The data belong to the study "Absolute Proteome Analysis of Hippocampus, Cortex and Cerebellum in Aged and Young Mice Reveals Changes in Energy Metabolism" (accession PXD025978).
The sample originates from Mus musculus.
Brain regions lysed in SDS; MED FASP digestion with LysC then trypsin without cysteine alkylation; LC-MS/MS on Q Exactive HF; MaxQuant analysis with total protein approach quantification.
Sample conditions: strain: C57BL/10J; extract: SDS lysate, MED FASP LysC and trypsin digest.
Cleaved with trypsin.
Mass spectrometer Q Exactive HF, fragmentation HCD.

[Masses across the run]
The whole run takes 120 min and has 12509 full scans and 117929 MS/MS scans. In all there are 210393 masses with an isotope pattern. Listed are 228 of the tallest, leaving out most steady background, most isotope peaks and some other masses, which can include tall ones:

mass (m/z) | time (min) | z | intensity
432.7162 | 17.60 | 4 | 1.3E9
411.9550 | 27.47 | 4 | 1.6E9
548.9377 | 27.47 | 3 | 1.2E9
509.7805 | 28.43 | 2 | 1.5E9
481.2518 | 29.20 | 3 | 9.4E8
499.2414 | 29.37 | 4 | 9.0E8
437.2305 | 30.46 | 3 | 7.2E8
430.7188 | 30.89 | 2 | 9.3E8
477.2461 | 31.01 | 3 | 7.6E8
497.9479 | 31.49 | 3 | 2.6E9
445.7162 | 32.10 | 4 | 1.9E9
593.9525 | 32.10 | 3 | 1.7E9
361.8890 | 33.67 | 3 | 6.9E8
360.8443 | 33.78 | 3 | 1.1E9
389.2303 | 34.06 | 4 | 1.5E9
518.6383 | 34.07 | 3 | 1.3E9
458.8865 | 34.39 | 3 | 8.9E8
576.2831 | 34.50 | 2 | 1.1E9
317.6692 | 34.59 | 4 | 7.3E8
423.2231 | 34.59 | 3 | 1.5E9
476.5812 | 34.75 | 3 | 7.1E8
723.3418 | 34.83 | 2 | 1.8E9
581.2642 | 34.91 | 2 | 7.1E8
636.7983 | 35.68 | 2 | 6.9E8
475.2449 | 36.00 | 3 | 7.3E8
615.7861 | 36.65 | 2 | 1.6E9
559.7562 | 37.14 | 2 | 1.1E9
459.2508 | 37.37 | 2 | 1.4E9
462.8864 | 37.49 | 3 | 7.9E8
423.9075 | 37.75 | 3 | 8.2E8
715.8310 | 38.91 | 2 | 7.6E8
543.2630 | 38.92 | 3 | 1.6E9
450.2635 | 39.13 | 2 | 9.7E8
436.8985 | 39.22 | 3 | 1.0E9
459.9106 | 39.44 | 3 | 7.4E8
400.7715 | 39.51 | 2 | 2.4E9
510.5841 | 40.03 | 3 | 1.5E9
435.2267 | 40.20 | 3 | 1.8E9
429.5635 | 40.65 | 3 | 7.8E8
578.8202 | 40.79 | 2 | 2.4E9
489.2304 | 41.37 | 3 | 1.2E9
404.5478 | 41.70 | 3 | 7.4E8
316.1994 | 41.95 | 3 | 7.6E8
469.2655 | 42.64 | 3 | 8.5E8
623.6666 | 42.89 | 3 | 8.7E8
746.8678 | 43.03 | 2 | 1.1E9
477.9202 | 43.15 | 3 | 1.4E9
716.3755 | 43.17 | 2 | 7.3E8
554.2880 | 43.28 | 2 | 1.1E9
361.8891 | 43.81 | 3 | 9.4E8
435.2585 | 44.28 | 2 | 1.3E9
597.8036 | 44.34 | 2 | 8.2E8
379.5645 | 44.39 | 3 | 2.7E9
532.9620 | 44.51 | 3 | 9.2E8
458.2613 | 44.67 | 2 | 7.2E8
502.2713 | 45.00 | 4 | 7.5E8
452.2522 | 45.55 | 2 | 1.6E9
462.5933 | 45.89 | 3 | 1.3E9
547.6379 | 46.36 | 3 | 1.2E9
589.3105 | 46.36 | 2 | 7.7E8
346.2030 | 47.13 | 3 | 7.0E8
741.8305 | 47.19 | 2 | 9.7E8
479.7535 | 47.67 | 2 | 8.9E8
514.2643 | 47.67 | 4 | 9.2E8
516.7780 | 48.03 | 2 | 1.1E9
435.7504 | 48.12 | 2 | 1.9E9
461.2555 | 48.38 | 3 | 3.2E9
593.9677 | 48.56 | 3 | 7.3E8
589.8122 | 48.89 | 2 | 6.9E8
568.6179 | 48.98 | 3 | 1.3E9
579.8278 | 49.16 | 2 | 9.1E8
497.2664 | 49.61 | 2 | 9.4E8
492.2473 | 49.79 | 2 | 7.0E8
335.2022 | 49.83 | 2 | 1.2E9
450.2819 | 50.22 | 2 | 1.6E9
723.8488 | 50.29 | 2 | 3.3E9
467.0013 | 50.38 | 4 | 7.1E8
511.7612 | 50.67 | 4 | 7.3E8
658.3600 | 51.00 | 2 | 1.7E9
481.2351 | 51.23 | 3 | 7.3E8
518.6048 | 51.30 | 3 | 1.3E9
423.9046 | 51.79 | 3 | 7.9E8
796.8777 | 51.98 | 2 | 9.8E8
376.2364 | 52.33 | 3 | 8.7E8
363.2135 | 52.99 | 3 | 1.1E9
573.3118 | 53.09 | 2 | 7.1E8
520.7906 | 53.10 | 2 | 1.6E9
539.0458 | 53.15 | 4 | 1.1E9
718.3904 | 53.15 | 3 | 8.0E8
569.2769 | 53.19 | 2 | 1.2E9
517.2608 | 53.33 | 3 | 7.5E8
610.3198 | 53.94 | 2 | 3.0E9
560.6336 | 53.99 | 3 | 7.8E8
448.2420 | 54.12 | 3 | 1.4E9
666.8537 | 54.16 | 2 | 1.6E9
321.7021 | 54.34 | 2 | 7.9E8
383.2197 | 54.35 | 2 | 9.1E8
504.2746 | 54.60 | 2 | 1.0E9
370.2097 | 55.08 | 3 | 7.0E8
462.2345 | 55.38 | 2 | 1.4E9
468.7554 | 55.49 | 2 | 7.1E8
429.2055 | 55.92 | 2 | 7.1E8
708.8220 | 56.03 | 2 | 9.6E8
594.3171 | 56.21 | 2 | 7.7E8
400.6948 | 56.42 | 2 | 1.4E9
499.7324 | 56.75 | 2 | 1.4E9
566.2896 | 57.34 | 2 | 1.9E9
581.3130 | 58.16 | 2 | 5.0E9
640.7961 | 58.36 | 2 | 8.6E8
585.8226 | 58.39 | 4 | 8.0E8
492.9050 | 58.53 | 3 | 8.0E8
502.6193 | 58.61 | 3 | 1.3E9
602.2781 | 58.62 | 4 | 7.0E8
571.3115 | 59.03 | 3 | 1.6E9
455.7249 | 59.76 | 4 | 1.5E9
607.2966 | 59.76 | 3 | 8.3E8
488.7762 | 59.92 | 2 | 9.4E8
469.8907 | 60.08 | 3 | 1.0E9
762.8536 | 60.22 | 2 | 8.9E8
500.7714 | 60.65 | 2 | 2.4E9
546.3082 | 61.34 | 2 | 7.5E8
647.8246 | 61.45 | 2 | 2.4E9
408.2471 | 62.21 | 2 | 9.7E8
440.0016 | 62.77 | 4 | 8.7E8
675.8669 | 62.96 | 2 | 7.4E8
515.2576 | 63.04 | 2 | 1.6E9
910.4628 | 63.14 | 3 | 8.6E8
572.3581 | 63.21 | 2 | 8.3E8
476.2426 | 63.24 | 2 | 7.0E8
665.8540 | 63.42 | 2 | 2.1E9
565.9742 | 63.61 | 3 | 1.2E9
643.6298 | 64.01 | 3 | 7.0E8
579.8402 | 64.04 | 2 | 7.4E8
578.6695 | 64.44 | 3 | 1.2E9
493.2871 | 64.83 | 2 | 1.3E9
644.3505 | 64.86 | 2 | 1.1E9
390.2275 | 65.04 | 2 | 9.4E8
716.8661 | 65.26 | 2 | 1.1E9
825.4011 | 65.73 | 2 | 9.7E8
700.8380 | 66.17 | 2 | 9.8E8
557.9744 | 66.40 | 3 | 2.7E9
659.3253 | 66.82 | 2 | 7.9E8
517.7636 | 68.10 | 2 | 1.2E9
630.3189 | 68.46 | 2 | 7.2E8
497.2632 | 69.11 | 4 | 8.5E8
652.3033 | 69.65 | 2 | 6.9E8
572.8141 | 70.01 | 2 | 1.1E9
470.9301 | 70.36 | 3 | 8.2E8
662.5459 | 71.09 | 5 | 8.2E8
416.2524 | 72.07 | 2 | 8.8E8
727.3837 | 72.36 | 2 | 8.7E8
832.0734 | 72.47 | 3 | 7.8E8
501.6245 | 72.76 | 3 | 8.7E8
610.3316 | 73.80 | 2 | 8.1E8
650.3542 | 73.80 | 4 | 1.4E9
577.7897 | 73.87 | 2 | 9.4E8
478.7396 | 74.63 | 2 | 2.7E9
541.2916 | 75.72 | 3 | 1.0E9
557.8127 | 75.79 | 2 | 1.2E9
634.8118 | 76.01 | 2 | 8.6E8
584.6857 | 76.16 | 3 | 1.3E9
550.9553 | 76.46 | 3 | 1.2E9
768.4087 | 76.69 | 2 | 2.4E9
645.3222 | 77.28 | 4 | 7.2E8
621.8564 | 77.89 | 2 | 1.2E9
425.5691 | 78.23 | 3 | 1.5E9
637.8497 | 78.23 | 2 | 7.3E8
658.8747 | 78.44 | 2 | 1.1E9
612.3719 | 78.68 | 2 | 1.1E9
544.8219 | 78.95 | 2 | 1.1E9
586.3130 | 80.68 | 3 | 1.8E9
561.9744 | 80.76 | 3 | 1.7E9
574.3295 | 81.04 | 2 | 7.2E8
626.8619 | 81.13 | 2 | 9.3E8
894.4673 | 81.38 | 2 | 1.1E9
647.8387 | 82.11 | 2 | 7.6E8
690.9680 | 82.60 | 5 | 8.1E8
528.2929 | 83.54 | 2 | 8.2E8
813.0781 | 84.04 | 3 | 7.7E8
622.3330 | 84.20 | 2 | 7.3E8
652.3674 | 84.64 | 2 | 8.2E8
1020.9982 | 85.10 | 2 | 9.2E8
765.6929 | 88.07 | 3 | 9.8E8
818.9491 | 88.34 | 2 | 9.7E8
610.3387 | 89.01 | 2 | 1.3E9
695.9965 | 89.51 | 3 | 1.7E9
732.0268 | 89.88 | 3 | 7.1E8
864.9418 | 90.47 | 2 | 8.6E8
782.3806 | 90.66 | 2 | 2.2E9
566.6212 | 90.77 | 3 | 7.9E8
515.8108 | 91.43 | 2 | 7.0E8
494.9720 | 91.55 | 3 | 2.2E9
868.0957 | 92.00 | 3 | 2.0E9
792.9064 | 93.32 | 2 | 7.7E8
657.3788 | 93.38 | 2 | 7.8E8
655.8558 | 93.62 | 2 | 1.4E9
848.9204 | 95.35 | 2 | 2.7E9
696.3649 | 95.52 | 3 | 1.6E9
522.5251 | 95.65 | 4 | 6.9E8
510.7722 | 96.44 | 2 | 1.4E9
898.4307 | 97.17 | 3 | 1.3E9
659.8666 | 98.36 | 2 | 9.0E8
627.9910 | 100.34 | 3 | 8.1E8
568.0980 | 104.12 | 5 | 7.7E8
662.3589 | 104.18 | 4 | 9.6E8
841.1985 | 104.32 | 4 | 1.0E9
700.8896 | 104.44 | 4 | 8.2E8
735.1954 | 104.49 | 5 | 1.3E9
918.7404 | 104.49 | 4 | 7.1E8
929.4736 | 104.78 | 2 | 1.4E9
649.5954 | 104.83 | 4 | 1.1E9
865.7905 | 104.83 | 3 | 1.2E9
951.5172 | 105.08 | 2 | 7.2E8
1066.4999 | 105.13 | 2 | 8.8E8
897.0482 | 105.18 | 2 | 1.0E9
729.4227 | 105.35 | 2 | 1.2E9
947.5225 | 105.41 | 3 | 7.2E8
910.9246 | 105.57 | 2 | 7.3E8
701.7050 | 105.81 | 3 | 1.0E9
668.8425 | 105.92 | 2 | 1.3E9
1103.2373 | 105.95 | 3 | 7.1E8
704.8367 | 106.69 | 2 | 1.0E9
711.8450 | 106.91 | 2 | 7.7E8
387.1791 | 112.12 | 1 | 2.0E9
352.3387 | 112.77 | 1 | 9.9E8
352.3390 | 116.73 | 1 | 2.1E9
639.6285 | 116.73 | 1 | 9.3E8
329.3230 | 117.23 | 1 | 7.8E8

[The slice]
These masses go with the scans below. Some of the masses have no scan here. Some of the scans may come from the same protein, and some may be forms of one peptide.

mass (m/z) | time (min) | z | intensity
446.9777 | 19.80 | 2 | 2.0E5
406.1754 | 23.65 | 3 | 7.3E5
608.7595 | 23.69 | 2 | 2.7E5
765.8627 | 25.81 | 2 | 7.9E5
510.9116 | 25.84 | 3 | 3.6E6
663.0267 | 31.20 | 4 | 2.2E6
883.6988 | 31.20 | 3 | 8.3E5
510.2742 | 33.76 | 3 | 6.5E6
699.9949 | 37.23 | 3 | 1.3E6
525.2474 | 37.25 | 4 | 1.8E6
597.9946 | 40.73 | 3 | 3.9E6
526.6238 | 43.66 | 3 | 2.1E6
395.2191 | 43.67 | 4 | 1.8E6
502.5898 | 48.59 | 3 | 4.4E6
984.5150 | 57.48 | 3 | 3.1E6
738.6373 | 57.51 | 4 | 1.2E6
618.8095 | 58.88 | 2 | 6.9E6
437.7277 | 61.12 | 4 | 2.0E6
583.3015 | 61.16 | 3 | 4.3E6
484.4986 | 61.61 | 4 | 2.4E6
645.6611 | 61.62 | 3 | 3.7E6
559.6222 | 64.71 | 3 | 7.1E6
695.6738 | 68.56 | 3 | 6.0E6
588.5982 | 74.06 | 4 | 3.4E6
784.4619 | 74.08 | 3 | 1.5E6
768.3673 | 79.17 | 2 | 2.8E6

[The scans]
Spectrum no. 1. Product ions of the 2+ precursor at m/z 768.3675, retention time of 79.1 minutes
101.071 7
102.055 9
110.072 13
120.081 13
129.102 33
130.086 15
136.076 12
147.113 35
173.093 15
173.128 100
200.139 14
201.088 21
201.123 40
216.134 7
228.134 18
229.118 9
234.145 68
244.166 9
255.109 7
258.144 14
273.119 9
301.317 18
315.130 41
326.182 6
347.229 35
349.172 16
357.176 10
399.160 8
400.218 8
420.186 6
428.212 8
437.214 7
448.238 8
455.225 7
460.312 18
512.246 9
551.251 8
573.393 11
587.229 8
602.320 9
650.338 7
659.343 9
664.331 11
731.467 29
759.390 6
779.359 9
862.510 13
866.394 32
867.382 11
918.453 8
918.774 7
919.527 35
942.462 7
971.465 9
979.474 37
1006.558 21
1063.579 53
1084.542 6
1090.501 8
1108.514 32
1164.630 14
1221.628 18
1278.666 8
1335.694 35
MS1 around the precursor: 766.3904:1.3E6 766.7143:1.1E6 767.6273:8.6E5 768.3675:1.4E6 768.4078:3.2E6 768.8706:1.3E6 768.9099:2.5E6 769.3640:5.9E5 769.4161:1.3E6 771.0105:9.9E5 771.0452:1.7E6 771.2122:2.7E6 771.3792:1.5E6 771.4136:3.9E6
First choice: AENLELSDLCVSDK (prob. 0.95); AENLELSDLCVDSK (prob. 0.05)
Labelled peaks, assuming the first:
102.055 imm(E)
129.102 y1-H2O
130.086 y1-NH3
147.113 y1
173.093 a2
201.088 b2
315.130 b3
349.172 y3
357.176 int ENL
400.218 a4
428.212 b4
448.238 y4
551.251 y5
664.331 y6
779.359 y7
866.394 y8
979.474 y9
1090.501 y10-H2O
1108.514 y10

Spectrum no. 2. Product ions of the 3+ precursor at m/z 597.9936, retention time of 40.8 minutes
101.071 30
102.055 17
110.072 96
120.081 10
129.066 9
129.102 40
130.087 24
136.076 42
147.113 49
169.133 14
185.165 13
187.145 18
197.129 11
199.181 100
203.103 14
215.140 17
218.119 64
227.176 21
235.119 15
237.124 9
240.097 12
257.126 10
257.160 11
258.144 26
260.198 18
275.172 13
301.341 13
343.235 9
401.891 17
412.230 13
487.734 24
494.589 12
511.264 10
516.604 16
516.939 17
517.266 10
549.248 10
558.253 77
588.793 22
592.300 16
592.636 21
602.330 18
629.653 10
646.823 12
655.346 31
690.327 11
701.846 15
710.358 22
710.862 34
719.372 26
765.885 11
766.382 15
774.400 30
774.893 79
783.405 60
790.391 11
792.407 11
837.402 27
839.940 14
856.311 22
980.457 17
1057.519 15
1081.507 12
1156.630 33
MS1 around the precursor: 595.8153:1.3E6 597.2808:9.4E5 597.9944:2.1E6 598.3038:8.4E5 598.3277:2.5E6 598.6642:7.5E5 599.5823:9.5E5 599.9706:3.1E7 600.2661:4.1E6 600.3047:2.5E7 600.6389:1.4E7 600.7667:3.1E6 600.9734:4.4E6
First choice: LIQQLEEERIQHQK (prob. 0.99)
Labelled peaks:
101.071 imm(Q)
102.055 imm(E)
110.072 imm(H)
129.102 y1-H2O
130.087 y1-NH3
147.113 y1
199.181 a2
227.176 b2
257.126 int QQ
257.160 y2-H2O
258.144 y2-NH3
275.172 y2
412.230 y3
655.346 y10^2+
710.862 y11-NH3^2+
719.372 y11^2+
774.400 y12-H2O^2+
774.893 y12-NH3^2+
783.405 y12^2+
839.940 y13^2+

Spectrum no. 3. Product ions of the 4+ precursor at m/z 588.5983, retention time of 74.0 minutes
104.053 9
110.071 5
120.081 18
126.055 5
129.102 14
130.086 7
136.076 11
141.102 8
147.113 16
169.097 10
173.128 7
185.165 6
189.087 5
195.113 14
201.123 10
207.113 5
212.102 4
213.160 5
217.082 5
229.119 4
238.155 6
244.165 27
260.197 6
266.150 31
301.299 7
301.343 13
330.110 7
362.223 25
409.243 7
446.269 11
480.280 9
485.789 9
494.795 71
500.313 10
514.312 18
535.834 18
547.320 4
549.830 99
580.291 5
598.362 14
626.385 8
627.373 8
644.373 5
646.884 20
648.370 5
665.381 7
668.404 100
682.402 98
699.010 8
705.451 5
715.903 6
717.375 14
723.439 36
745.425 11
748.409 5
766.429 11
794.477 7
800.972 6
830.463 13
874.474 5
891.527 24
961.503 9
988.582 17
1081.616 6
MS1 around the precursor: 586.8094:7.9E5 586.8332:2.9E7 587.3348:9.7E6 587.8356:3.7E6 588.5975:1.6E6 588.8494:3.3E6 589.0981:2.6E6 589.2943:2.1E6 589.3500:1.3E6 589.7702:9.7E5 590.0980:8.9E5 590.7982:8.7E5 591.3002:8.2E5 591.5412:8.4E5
First choice: RRAPAPPAPLAPPAPPAPPALTPK (prob. 0.99)
Labelled peaks:
129.102 y1-H2O
130.086 y1-NH3
141.102 int AP-CO
147.113 y1
169.097 int AP
195.113 int PP
244.165 y2
266.150 int PAP
362.223 y7^2+
409.243 b8^2+
446.269 y9^2+
480.280 int PPALT
485.789 y10-H2O^2+
494.795 y10^2+
514.312 b10^2+
547.320 int PPAPLA
549.830 b11^2+
598.362 b12^2+
626.385 y6
646.884 b13^2+
682.402 b14^2+
723.439 y7
794.477 y8
891.527 y9
988.582 y10
1081.616 b11-NH3

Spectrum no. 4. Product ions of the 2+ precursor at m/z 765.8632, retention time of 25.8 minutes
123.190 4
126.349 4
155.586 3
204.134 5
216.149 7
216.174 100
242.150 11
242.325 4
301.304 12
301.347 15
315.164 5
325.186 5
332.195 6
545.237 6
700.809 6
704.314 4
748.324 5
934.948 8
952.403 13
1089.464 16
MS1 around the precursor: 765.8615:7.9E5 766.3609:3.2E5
First choice: LQTVHASSDMEQGK (prob. 0.90)
Labelled peaks:
204.134 y2
242.150 b2
315.164 y3-NH3
325.186 b3-H2O
332.195 y3
545.237 y10^2+
700.809 y13-NH3^2+
952.403 y9
1089.464 y10

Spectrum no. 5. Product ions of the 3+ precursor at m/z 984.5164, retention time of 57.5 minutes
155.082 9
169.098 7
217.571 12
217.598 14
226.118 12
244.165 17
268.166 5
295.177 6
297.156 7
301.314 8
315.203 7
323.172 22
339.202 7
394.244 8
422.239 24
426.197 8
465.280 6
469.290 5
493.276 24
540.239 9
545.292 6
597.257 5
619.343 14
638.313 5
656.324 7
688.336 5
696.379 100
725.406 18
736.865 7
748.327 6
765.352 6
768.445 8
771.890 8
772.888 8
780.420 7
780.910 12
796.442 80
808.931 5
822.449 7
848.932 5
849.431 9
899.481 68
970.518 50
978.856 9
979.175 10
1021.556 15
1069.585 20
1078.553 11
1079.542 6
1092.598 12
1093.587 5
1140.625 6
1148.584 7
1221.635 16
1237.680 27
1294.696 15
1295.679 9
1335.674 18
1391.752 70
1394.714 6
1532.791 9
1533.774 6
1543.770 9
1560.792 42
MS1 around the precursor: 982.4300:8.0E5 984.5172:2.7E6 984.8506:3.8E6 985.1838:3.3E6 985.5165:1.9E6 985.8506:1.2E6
First choice: ALQRQGAAPQAENGPAPGPAVAPSVATEAPK (prob. 0.99)
Labelled peaks:
155.082 int GP
169.098 int AP
226.118 int PQ
244.165 y2
268.166 int PAV
295.177 b3-H2O
297.156 int APQ
315.203 y3
323.172 int GPAP
339.202 int PAVA
422.239 int PGPAV
426.197 int PQAE
469.290 b4
493.276 int PGPAVA
540.239 int PQAEN
545.292 y5
619.343 y13^2+
688.336 b14-NH3^2+
696.379 y15^2+
725.406 b7
736.865 b15-NH3^2+
768.445 a8
771.890 b16-H2O^2+
780.420 y17^2+
796.442 b8
808.931 y18^2+
848.932 b18-H2O^2+
849.431 b18-H2O^2+ isotope
899.481 y9
970.518 y10
1021.556 b10
1069.585 y11
1078.553 y23^2+
1092.598 b11
1140.625 y12
1221.635 b12
1237.680 y13
1294.696 y14
1335.674 b13
1391.752 y15
1394.714 b30-NH3^2+
1532.791 a16
1543.770 b16-NH3
1560.792 b16

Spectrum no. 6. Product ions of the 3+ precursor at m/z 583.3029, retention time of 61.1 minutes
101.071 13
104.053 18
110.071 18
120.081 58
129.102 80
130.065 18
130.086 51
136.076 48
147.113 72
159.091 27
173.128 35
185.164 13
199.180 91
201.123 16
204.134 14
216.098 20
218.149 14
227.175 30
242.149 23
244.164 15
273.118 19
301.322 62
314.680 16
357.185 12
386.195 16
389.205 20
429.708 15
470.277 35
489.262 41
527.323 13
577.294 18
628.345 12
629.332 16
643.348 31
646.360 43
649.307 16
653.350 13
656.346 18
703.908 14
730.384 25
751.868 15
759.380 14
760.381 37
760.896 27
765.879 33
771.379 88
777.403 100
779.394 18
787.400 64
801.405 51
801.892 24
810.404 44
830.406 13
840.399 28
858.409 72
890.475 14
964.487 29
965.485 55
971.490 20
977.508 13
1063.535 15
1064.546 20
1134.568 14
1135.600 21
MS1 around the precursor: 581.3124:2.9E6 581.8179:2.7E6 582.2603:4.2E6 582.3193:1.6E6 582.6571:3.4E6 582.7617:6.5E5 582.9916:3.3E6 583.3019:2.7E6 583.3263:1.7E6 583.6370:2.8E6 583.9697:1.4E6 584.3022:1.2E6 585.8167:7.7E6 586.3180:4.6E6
First choice: ARELWDSIMTRGNAK (prob. 0.99)
Labelled peaks:
104.053 imm(M)
129.102 y1-H2O
130.086 y1-NH3
147.113 y1
159.091 imm(W)
201.123 y2-NH3
218.149 y2
314.680 y6-H2O^2+
357.185 b3
386.195 b6^2+
389.205 y7^2+
429.708 b7^2+
470.277 b4
489.262 y9^2+
577.294 p-H2O^3+
628.345 y6-H2O
629.332 y6-NH3
646.360 y6
656.346 b5
751.868 y13-H2O^2+
759.380 y7-H2O
760.381 y7-NH3
765.879 b13^2+
771.379 b6
777.403 y7
801.405 b14^2+
830.406 y14-NH3^2+
840.399 b7-H2O
858.409 b7
890.475 y8
971.490 b8
977.508 y9

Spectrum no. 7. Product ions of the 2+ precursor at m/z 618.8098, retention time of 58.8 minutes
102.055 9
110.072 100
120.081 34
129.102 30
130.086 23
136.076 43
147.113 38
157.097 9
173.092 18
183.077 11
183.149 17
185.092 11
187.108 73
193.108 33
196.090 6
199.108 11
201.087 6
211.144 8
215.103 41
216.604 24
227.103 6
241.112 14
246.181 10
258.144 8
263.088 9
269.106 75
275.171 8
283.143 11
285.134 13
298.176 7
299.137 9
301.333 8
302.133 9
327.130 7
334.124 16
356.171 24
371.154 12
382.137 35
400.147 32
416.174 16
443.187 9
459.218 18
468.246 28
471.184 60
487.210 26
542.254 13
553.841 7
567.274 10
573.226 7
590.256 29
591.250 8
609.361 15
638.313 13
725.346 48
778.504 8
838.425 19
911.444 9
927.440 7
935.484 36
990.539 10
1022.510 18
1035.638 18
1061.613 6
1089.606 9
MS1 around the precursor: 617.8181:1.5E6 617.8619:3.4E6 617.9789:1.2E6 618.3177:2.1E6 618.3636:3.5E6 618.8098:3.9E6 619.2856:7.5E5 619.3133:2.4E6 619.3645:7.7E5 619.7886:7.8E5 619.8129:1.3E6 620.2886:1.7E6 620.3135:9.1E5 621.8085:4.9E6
First choice: DVSPLSAYEQK (prob. 0.99)
Labelled peaks:
102.055 imm(E)
129.102 y1-H2O
130.086 y1-NH3
136.076 imm(Y)
147.113 y1
187.108 a2
215.103 b2
258.144 y2-NH3
275.171 y2
298.176 int SPL
302.133 b3
468.246 y8^2+
567.274 y4
638.313 y5
725.346 y6
838.425 y7
935.484 y8
1022.510 y9

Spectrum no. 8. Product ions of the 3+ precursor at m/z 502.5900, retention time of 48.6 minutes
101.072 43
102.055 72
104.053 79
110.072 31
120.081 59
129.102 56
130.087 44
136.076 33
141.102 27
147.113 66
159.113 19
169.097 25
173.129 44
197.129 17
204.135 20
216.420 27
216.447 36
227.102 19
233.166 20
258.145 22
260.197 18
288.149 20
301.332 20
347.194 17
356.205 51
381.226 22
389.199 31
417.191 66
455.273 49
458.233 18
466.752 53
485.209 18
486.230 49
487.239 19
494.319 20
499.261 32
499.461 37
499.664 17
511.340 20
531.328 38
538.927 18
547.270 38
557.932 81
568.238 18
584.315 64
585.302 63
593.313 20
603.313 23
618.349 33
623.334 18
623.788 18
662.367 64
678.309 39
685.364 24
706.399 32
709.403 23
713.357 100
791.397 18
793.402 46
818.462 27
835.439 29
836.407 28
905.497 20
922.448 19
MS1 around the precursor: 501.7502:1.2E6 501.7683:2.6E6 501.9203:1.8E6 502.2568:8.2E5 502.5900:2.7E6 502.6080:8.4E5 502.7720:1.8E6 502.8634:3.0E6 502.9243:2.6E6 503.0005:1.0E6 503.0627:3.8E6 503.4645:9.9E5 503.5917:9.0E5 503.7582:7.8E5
First choice: RQAVEEMMDRIK (prob. 0.99)
Labelled peaks:
101.072 imm(Q)
102.055 imm(E)
104.053 imm(M)
129.102 y1-H2O
130.087 y1-NH3
147.113 y1
260.197 y2
356.205 b3
455.273 b4
531.328 y4
584.315 b5
623.788 b10^2+
662.367 y5
685.364 a6
713.357 b6
793.402 y6
922.448 y7
Another precursor seems to contribute: EREAVQLMAEAEK, charge 3, m/z 501.92; its peaks: y3 347.194, b4 486.230, y5 547.270, b5 585.302, y6 678.309, y7 791.397

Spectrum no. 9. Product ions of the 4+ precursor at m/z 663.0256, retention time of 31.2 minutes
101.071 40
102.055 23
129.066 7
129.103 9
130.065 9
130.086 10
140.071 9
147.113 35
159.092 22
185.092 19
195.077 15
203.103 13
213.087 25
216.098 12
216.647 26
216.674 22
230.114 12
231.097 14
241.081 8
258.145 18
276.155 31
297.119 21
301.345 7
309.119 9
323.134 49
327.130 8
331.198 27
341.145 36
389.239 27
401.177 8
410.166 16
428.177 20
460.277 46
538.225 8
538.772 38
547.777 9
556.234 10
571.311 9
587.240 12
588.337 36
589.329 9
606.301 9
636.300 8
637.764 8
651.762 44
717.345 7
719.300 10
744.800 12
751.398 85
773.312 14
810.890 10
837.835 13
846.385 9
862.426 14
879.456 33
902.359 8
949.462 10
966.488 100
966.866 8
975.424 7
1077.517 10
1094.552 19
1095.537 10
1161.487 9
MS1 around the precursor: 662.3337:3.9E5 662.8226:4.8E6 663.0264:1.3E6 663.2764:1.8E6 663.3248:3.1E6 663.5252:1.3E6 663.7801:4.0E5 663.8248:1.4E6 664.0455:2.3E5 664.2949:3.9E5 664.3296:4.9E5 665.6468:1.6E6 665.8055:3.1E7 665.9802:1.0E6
First choice: RREDEDEENEWGEEEEEQPSK (prob. 0.99)
Labelled peaks:
101.071 imm(Q)
102.055 imm(E)
129.103 y1-H2O
130.086 y1-NH3
147.113 y1
159.092 imm(W)
331.198 y3
401.177 b6^2+
587.240 b9^2+
651.762 b10^2+
717.345 y6
744.800 b11^2+
773.312 b12^2+
837.835 b13^2+
846.385 y7
902.359 b14^2+
966.866 b15^2+
975.424 y8
1161.487 y10

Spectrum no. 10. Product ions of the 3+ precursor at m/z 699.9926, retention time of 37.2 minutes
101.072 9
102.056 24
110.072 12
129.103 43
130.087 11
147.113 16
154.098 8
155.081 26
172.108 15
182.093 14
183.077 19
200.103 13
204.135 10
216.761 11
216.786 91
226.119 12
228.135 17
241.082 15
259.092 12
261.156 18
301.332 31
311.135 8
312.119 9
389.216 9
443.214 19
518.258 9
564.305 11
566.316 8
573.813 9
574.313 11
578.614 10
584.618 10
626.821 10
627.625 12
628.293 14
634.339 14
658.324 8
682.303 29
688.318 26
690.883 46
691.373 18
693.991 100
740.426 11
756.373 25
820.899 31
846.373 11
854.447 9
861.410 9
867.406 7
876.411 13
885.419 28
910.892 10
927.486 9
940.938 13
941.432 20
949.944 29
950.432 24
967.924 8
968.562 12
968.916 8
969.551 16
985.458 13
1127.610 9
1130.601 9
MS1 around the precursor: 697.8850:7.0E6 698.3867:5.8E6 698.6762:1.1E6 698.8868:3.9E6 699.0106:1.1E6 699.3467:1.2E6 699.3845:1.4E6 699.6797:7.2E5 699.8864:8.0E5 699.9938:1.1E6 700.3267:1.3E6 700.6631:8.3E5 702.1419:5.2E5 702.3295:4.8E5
First choice: QAEEEDEHLERTLEQNK (prob. 0.99)
Labelled peaks:
101.072 a1
102.056 imm(E)
110.072 imm(H)
129.103 y1-H2O
130.087 y1-NH3
147.113 y1
172.108 a2
182.093 b2-H2O
183.077 b2-NH3
200.103 b2
241.082 int EE-H2O
259.092 int EE
261.156 y2
311.135 b3-H2O
312.119 b3-NH3
389.216 y3
518.258 y4
634.339 y10^2+
693.991 p-H2O^3+
756.373 y12^2+
820.899 y13^2+
846.373 b14-H2O^2+
876.411 y14-H2O^2+
885.419 y14^2+
910.892 b15-NH3^2+
940.938 y15-H2O^2+
941.432 y15-NH3^2+
949.944 y15^2+
967.924 b16-NH3^2+
985.458 y16^2+

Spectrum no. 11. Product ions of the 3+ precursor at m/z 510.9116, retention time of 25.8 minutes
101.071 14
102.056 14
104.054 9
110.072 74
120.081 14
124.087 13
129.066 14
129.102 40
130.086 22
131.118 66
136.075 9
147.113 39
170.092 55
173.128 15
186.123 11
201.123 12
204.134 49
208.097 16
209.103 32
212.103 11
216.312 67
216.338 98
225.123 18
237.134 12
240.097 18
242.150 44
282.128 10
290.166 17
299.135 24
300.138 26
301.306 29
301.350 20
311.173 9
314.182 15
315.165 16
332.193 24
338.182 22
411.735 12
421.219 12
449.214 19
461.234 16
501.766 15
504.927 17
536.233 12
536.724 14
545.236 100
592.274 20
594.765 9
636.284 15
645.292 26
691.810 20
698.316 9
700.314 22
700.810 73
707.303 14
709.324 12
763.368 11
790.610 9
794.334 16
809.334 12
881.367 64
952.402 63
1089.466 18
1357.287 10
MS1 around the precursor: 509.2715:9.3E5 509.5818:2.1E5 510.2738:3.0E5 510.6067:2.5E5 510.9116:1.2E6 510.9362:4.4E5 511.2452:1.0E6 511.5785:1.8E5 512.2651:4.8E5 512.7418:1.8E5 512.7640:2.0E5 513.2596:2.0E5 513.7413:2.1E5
Same neutral mass as scan 4, in a different charge state and at about the same time. The peaks in common include that scan's b2, y2, y3, y9, y10 and y10^2+.
First choice: LQTVHASSDMEQGK (prob. 0.99)
Labelled peaks:
101.071 imm(Q)
102.056 imm(E)
104.054 imm(M)
110.072 imm(H)
129.102 y1-H2O
130.086 y1-NH3
147.113 y1
173.128 int TV-CO
186.123 y2-H2O
201.123 int TV
204.134 y2
209.103 int HA
225.123 b2-NH3
237.134 int VH
242.150 b2
290.166 b5^2+
314.182 y3-H2O
315.165 y3-NH3
332.193 y3
338.182 int TVH
461.234 y4
536.233 y10-H2O^2+
536.724 y10-NH3^2+
545.236 y10^2+
592.274 y5
594.765 y11^2+
636.284 y12-H2O^2+
645.292 y12^2+
700.314 y13-H2O^2+
700.810 y13-NH3^2+
707.303 y6
709.324 y13^2+
794.334 y7
881.367 y8
952.402 y9
1089.466 y10

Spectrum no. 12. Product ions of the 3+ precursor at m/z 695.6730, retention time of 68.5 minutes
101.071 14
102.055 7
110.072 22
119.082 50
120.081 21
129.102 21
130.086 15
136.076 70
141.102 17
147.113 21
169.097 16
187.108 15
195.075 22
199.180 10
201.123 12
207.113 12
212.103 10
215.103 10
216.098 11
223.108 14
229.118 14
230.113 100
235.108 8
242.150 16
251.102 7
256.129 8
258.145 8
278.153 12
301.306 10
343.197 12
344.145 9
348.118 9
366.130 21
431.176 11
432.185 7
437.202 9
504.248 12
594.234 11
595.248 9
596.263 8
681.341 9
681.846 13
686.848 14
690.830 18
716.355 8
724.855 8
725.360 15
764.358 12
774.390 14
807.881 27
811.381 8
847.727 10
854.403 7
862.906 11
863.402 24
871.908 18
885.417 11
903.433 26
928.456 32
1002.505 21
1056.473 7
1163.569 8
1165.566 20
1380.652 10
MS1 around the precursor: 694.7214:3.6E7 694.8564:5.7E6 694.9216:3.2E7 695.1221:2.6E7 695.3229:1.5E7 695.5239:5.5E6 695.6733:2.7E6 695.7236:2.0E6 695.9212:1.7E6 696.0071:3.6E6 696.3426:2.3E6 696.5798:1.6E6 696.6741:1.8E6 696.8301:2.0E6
First choice: TQLQSFSQYVENRPEMK (prob. 0.99)
Labelled peaks:
101.071 imm(Q)
102.055 imm(E)
120.081 imm(F)
129.102 y1-H2O
130.086 y1-NH3
136.076 imm(Y)
147.113 y1
201.123 int VE-CO
207.113 int SF-CO
212.103 b2-H2O
216.098 int QS
229.118 int VE
230.113 b2
235.108 int SF
242.150 int QL
278.153 y2
343.197 b3
504.248 y4
690.830 y11^2+
764.358 y12^2+
774.390 y6
807.881 y13^2+
862.906 y14-H2O^2+
863.402 y14-NH3^2+
871.908 y14^2+
885.417 y7-H2O
903.433 y7
928.456 y15^2+
1002.505 y8
1165.566 y9
1380.652 y11

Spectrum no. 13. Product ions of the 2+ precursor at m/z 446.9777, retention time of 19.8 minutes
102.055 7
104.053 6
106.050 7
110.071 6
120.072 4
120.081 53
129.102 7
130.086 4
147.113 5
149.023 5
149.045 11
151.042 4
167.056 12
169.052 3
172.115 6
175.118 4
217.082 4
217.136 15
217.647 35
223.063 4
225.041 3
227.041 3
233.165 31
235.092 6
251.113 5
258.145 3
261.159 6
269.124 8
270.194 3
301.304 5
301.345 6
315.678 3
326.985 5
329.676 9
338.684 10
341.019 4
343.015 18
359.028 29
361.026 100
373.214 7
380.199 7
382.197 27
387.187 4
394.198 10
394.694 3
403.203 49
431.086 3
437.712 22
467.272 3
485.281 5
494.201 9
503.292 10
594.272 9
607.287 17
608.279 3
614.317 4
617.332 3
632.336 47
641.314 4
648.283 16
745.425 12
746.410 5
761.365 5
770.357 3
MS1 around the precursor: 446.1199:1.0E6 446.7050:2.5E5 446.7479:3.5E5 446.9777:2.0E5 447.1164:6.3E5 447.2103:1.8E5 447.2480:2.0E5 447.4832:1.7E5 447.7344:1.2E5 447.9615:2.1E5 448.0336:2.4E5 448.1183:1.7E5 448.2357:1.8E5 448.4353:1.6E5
First choice: not identified

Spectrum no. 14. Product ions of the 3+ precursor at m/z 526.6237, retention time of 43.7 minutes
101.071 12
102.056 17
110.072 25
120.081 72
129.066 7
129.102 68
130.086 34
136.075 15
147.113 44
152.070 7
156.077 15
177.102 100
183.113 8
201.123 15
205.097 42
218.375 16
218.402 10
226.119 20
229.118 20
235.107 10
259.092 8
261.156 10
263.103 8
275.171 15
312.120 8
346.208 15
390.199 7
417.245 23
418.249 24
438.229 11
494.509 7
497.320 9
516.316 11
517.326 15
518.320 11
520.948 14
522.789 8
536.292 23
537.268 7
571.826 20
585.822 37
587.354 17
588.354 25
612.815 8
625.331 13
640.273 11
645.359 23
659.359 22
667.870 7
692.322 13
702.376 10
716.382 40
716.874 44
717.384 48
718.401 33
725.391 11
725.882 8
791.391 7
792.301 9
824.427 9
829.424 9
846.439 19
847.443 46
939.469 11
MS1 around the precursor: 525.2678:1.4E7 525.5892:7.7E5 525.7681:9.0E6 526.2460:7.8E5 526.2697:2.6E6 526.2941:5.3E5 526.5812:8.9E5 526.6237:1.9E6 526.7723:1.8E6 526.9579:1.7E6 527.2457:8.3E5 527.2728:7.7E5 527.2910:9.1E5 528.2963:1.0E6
First choice: ATERFRNPVVFNK (prob. 0.90)
Labelled peaks:
102.056 imm(E)
120.081 imm(F)
129.102 y1-H2O
130.086 y1-NH3
147.113 y1
261.156 y2
438.229 b7^2+
520.948 p-NH3^3+
536.292 b9^2+
585.822 b10^2+
659.359 b11^2+
716.382 b12^2+

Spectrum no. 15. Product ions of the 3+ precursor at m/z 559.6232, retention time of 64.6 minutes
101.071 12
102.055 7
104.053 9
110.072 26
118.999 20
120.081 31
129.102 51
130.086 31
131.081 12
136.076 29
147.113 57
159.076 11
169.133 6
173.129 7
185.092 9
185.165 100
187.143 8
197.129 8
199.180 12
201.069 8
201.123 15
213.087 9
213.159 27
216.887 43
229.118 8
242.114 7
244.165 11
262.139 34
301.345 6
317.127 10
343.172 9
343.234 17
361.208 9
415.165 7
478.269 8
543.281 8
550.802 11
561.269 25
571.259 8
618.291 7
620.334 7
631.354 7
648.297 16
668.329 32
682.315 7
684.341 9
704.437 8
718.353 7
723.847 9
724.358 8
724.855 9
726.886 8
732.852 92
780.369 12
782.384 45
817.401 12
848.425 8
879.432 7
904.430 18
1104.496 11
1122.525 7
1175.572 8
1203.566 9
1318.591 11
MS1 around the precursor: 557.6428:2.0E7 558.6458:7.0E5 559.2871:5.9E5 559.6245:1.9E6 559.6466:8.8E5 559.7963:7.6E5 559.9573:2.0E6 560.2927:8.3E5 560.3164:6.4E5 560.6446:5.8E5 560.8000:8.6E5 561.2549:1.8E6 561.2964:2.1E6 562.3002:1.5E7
First choice: IVEGRPMFVSPCVDK (prob. 0.99)
Labelled peaks:
102.055 imm(E)
104.053 imm(M)
120.081 imm(F)
129.102 y1-H2O
130.086 y1-NH3
147.113 y1
185.092 int SP
185.165 a2
201.069 int PC
201.123 int VE-CO
213.159 b2
229.118 int VE
262.139 y2
343.172 int EGR
361.208 y3
415.165 int PCVD
561.269 y5
648.297 y6
668.329 y12^2+
723.847 y13-H2O^2+
732.852 y13^2+
782.384 y14^2+
1122.525 y10

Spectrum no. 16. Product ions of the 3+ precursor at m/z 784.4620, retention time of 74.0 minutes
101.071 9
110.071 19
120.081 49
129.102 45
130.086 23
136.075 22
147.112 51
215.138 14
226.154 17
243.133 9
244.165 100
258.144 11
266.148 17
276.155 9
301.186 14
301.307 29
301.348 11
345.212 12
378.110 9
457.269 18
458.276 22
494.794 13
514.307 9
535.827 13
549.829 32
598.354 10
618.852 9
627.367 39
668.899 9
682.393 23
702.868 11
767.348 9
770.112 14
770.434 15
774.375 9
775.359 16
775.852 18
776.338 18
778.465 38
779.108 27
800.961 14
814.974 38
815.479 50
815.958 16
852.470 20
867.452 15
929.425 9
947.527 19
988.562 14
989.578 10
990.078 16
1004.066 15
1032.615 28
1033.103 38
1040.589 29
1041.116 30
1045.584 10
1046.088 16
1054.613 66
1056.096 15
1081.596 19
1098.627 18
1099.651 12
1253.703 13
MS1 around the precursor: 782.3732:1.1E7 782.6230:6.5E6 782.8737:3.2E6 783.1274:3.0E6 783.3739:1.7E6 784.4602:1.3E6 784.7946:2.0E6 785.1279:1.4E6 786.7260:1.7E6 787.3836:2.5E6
Same neutral mass as scan 3, at another charge and at about the same time. Recurring here: that scan's b10^2+, b11^2+, b12^2+, b14^2+, y1, y2 and y10^2+.
First choice: RRAPAPPAPLAPPAPPAPPALTPK (prob. 0.90)
Labelled peaks:
129.102 y1-H2O
130.086 y1-NH3
147.112 y1
226.154 y2-H2O
244.165 y2
266.148 int PAP
345.212 y3
494.794 y10^2+
514.307 b10^2+
549.829 b11^2+
598.354 b12^2+
618.852 y13-NH3^2+
627.367 y13^2+
682.393 b14^2+
770.434 b16-H2O^2+
778.465 p-H2O^3+
814.974 b17^2+
815.479 b17^2+ isotope
947.527 b20^2+
1045.584 b22-H2O^2+
1046.088 b22-NH3^2+
1054.613 b22^2+
1253.703 y13

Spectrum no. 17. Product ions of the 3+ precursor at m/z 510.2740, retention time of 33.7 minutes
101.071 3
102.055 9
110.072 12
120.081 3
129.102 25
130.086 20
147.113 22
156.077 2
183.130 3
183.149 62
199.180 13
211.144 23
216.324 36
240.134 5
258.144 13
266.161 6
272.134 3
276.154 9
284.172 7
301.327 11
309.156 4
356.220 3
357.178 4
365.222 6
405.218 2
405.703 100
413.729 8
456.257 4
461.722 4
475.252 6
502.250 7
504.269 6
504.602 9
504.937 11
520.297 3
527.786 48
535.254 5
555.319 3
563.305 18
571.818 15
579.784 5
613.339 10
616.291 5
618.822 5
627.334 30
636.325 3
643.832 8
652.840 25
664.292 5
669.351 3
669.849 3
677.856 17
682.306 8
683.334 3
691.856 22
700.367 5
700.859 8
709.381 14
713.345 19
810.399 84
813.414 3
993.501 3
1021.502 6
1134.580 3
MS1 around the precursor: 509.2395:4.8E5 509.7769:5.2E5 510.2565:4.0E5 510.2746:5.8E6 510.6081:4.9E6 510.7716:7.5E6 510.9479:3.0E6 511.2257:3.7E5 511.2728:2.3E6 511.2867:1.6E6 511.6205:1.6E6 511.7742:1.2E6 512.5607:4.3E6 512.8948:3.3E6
First choice: RDALVRDLDAQEK (prob. 0.99)
Labelled peaks:
101.071 imm(Q)
102.055 imm(E)
129.102 y1-H2O
130.086 y1-NH3
147.113 y1
258.144 y2-H2O
272.134 b2
276.154 y2
356.220 b6^2+
405.218 b7-NH3^2+
413.729 b7^2+
456.257 b4
475.252 y4
504.269 p-H2O^3+
504.602 p-NH3^3+
504.937 p-NH3^3+ isotope
527.786 b9^2+
563.305 b10^2+
618.822 b11-NH3^2+
627.334 b11^2+
677.856 y12-H2O^2+
691.856 b12^2+

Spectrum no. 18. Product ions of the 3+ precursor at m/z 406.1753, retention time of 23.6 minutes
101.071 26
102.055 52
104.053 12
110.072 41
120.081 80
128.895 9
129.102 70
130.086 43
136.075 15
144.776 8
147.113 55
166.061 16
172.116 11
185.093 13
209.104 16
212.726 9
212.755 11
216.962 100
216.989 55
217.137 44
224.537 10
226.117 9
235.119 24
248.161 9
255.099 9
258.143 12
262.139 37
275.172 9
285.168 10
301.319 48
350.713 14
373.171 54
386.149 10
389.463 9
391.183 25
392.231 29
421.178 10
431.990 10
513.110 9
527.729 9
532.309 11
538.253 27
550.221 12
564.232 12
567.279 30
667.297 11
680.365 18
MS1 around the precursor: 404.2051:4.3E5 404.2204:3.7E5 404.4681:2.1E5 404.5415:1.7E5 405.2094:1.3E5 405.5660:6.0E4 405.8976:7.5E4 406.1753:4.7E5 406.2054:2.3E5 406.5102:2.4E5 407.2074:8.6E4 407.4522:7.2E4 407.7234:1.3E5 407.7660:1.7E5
First choice: DPHAEEFEDK (prob. 0.99)
Labelled peaks:
102.055 imm(E)
110.072 imm(H)
120.081 imm(F)
129.102 y1-H2O
130.086 y1-NH3
147.113 y1
185.093 a2
262.139 y2
373.171 y3-H2O
391.183 y3
421.178 b4
538.253 y4
550.221 b5
667.297 y5

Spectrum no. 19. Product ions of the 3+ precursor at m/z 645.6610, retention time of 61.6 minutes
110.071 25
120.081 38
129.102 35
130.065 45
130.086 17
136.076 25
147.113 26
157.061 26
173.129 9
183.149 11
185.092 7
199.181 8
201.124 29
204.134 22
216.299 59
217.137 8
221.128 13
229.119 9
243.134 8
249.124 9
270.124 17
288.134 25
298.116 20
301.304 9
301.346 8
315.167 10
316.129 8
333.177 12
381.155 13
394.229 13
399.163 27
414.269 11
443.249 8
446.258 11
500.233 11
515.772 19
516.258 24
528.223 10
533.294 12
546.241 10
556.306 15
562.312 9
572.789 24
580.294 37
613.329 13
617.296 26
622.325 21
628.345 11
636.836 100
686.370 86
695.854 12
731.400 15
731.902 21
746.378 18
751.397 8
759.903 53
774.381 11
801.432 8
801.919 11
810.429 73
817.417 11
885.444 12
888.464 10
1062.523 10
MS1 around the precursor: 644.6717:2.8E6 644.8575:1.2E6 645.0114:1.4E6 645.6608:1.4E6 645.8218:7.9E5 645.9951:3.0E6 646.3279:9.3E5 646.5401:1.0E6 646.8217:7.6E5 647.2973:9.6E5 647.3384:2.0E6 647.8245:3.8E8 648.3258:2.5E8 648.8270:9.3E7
First choice: EWTFVIENESPSGRRK (prob. 0.99)
Labelled peaks:
120.081 imm(F)
129.102 y1-H2O
130.086 y1-NH3
147.113 y1
185.092 int SP
221.128 int TF-CO
243.134 int IE
249.124 int TF
288.134 a2
298.116 b2-H2O
316.129 b2
394.229 y7^2+
399.163 b3-H2O
515.772 y9^2+
580.294 y10^2+
636.836 y11^2+
686.370 y12^2+
751.397 y13-NH3^2+
759.903 y13^2+
801.919 y14-NH3^2+
810.429 y14^2+

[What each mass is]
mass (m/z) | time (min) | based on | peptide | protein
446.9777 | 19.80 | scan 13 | unknown | -
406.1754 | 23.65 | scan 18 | DPHAEEFEDK | Ehbp1
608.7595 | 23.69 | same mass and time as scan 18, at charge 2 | DPHAEEFEDK | Ehbp1
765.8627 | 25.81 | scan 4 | LQTVHASSDMEQGK | Ehbp1
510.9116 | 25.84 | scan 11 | LQTVHASSDMEQGK | Ehbp1
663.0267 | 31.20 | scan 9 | RREDEDEENEWGEEEEEQPSK | Sart3
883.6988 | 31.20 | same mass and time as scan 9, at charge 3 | RREDEDEENEWGEEEEEQPSK | Sart3
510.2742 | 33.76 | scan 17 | RDALVRDLDAQEK | Ehbp1
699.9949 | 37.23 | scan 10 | QAEEEDEHLERTLEQNK | Ehbp1
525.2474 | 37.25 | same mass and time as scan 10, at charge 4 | QAEEEDEHLERTLEQNK | Ehbp1
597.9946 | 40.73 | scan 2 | LIQQLEEERIQHQK | Shtn1
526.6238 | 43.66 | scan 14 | ATERFRNPVVFNK | Ehbp1
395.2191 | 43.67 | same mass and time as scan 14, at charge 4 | ATERFRNPVVFNK | Ehbp1
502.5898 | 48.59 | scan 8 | RQAVEEMMDRIK | Shtn1
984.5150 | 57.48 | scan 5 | ALQRQGAAPQAENGPAPGPAVAPSVATEAPK | Sart3
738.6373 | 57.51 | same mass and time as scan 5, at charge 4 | ALQRQGAAPQAENGPAPGPAVAPSVATEAPK | Sart3
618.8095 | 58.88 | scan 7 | DVSPLSAYEQK | Ehbp1
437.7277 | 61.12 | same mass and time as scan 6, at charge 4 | ARELWDSIMTRGNAK | Sart3
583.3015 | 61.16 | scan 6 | ARELWDSIMTRGNAK | Sart3
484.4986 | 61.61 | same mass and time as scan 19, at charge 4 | EWTFVIENESPSGRRK | Ehbp1
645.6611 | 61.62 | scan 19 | EWTFVIENESPSGRRK | Ehbp1
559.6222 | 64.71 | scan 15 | IVEGRPMFVSPCVDK | Sart3
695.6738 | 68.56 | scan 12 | TQLQSFSQYVENRPEMK | Ehbp1
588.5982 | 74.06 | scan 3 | RRAPAPPAPLAPPAPPAPPALTPK | Ehbp1
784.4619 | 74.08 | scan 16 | RRAPAPPAPLAPPAPPAPPALTPK | Ehbp1
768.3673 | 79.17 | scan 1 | AENLELSDLCVSDK | Ehbp1

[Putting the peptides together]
- Scans 1, 3, 4, 7, 10, 11, 12, 14, 16, 17, 18 and 19: 10 peptides of EH domain-binding protein 1 (Ehbp1, Q69ZW3). These scans cover residues 87-112, 397-420, 701-714, 717-741, 999-1011, 1018-1034 and 1189-1218 of its 1231 residues.
- Scans 2 and 8: 2 peptides of Shootin-1 (Shtn1, Q8K2Q9). These scans cover residues 272-285 and 407-418 of its 631 residues.
- Scans 5, 6, 9 and 15: 4 peptides of Spliceosome associated factor 3, U4/U6 recycling protein (Sart3, Q9JLI8). These scans cover residues 493-507, 624-644, 769-783 and 919-949 of its 962 residues.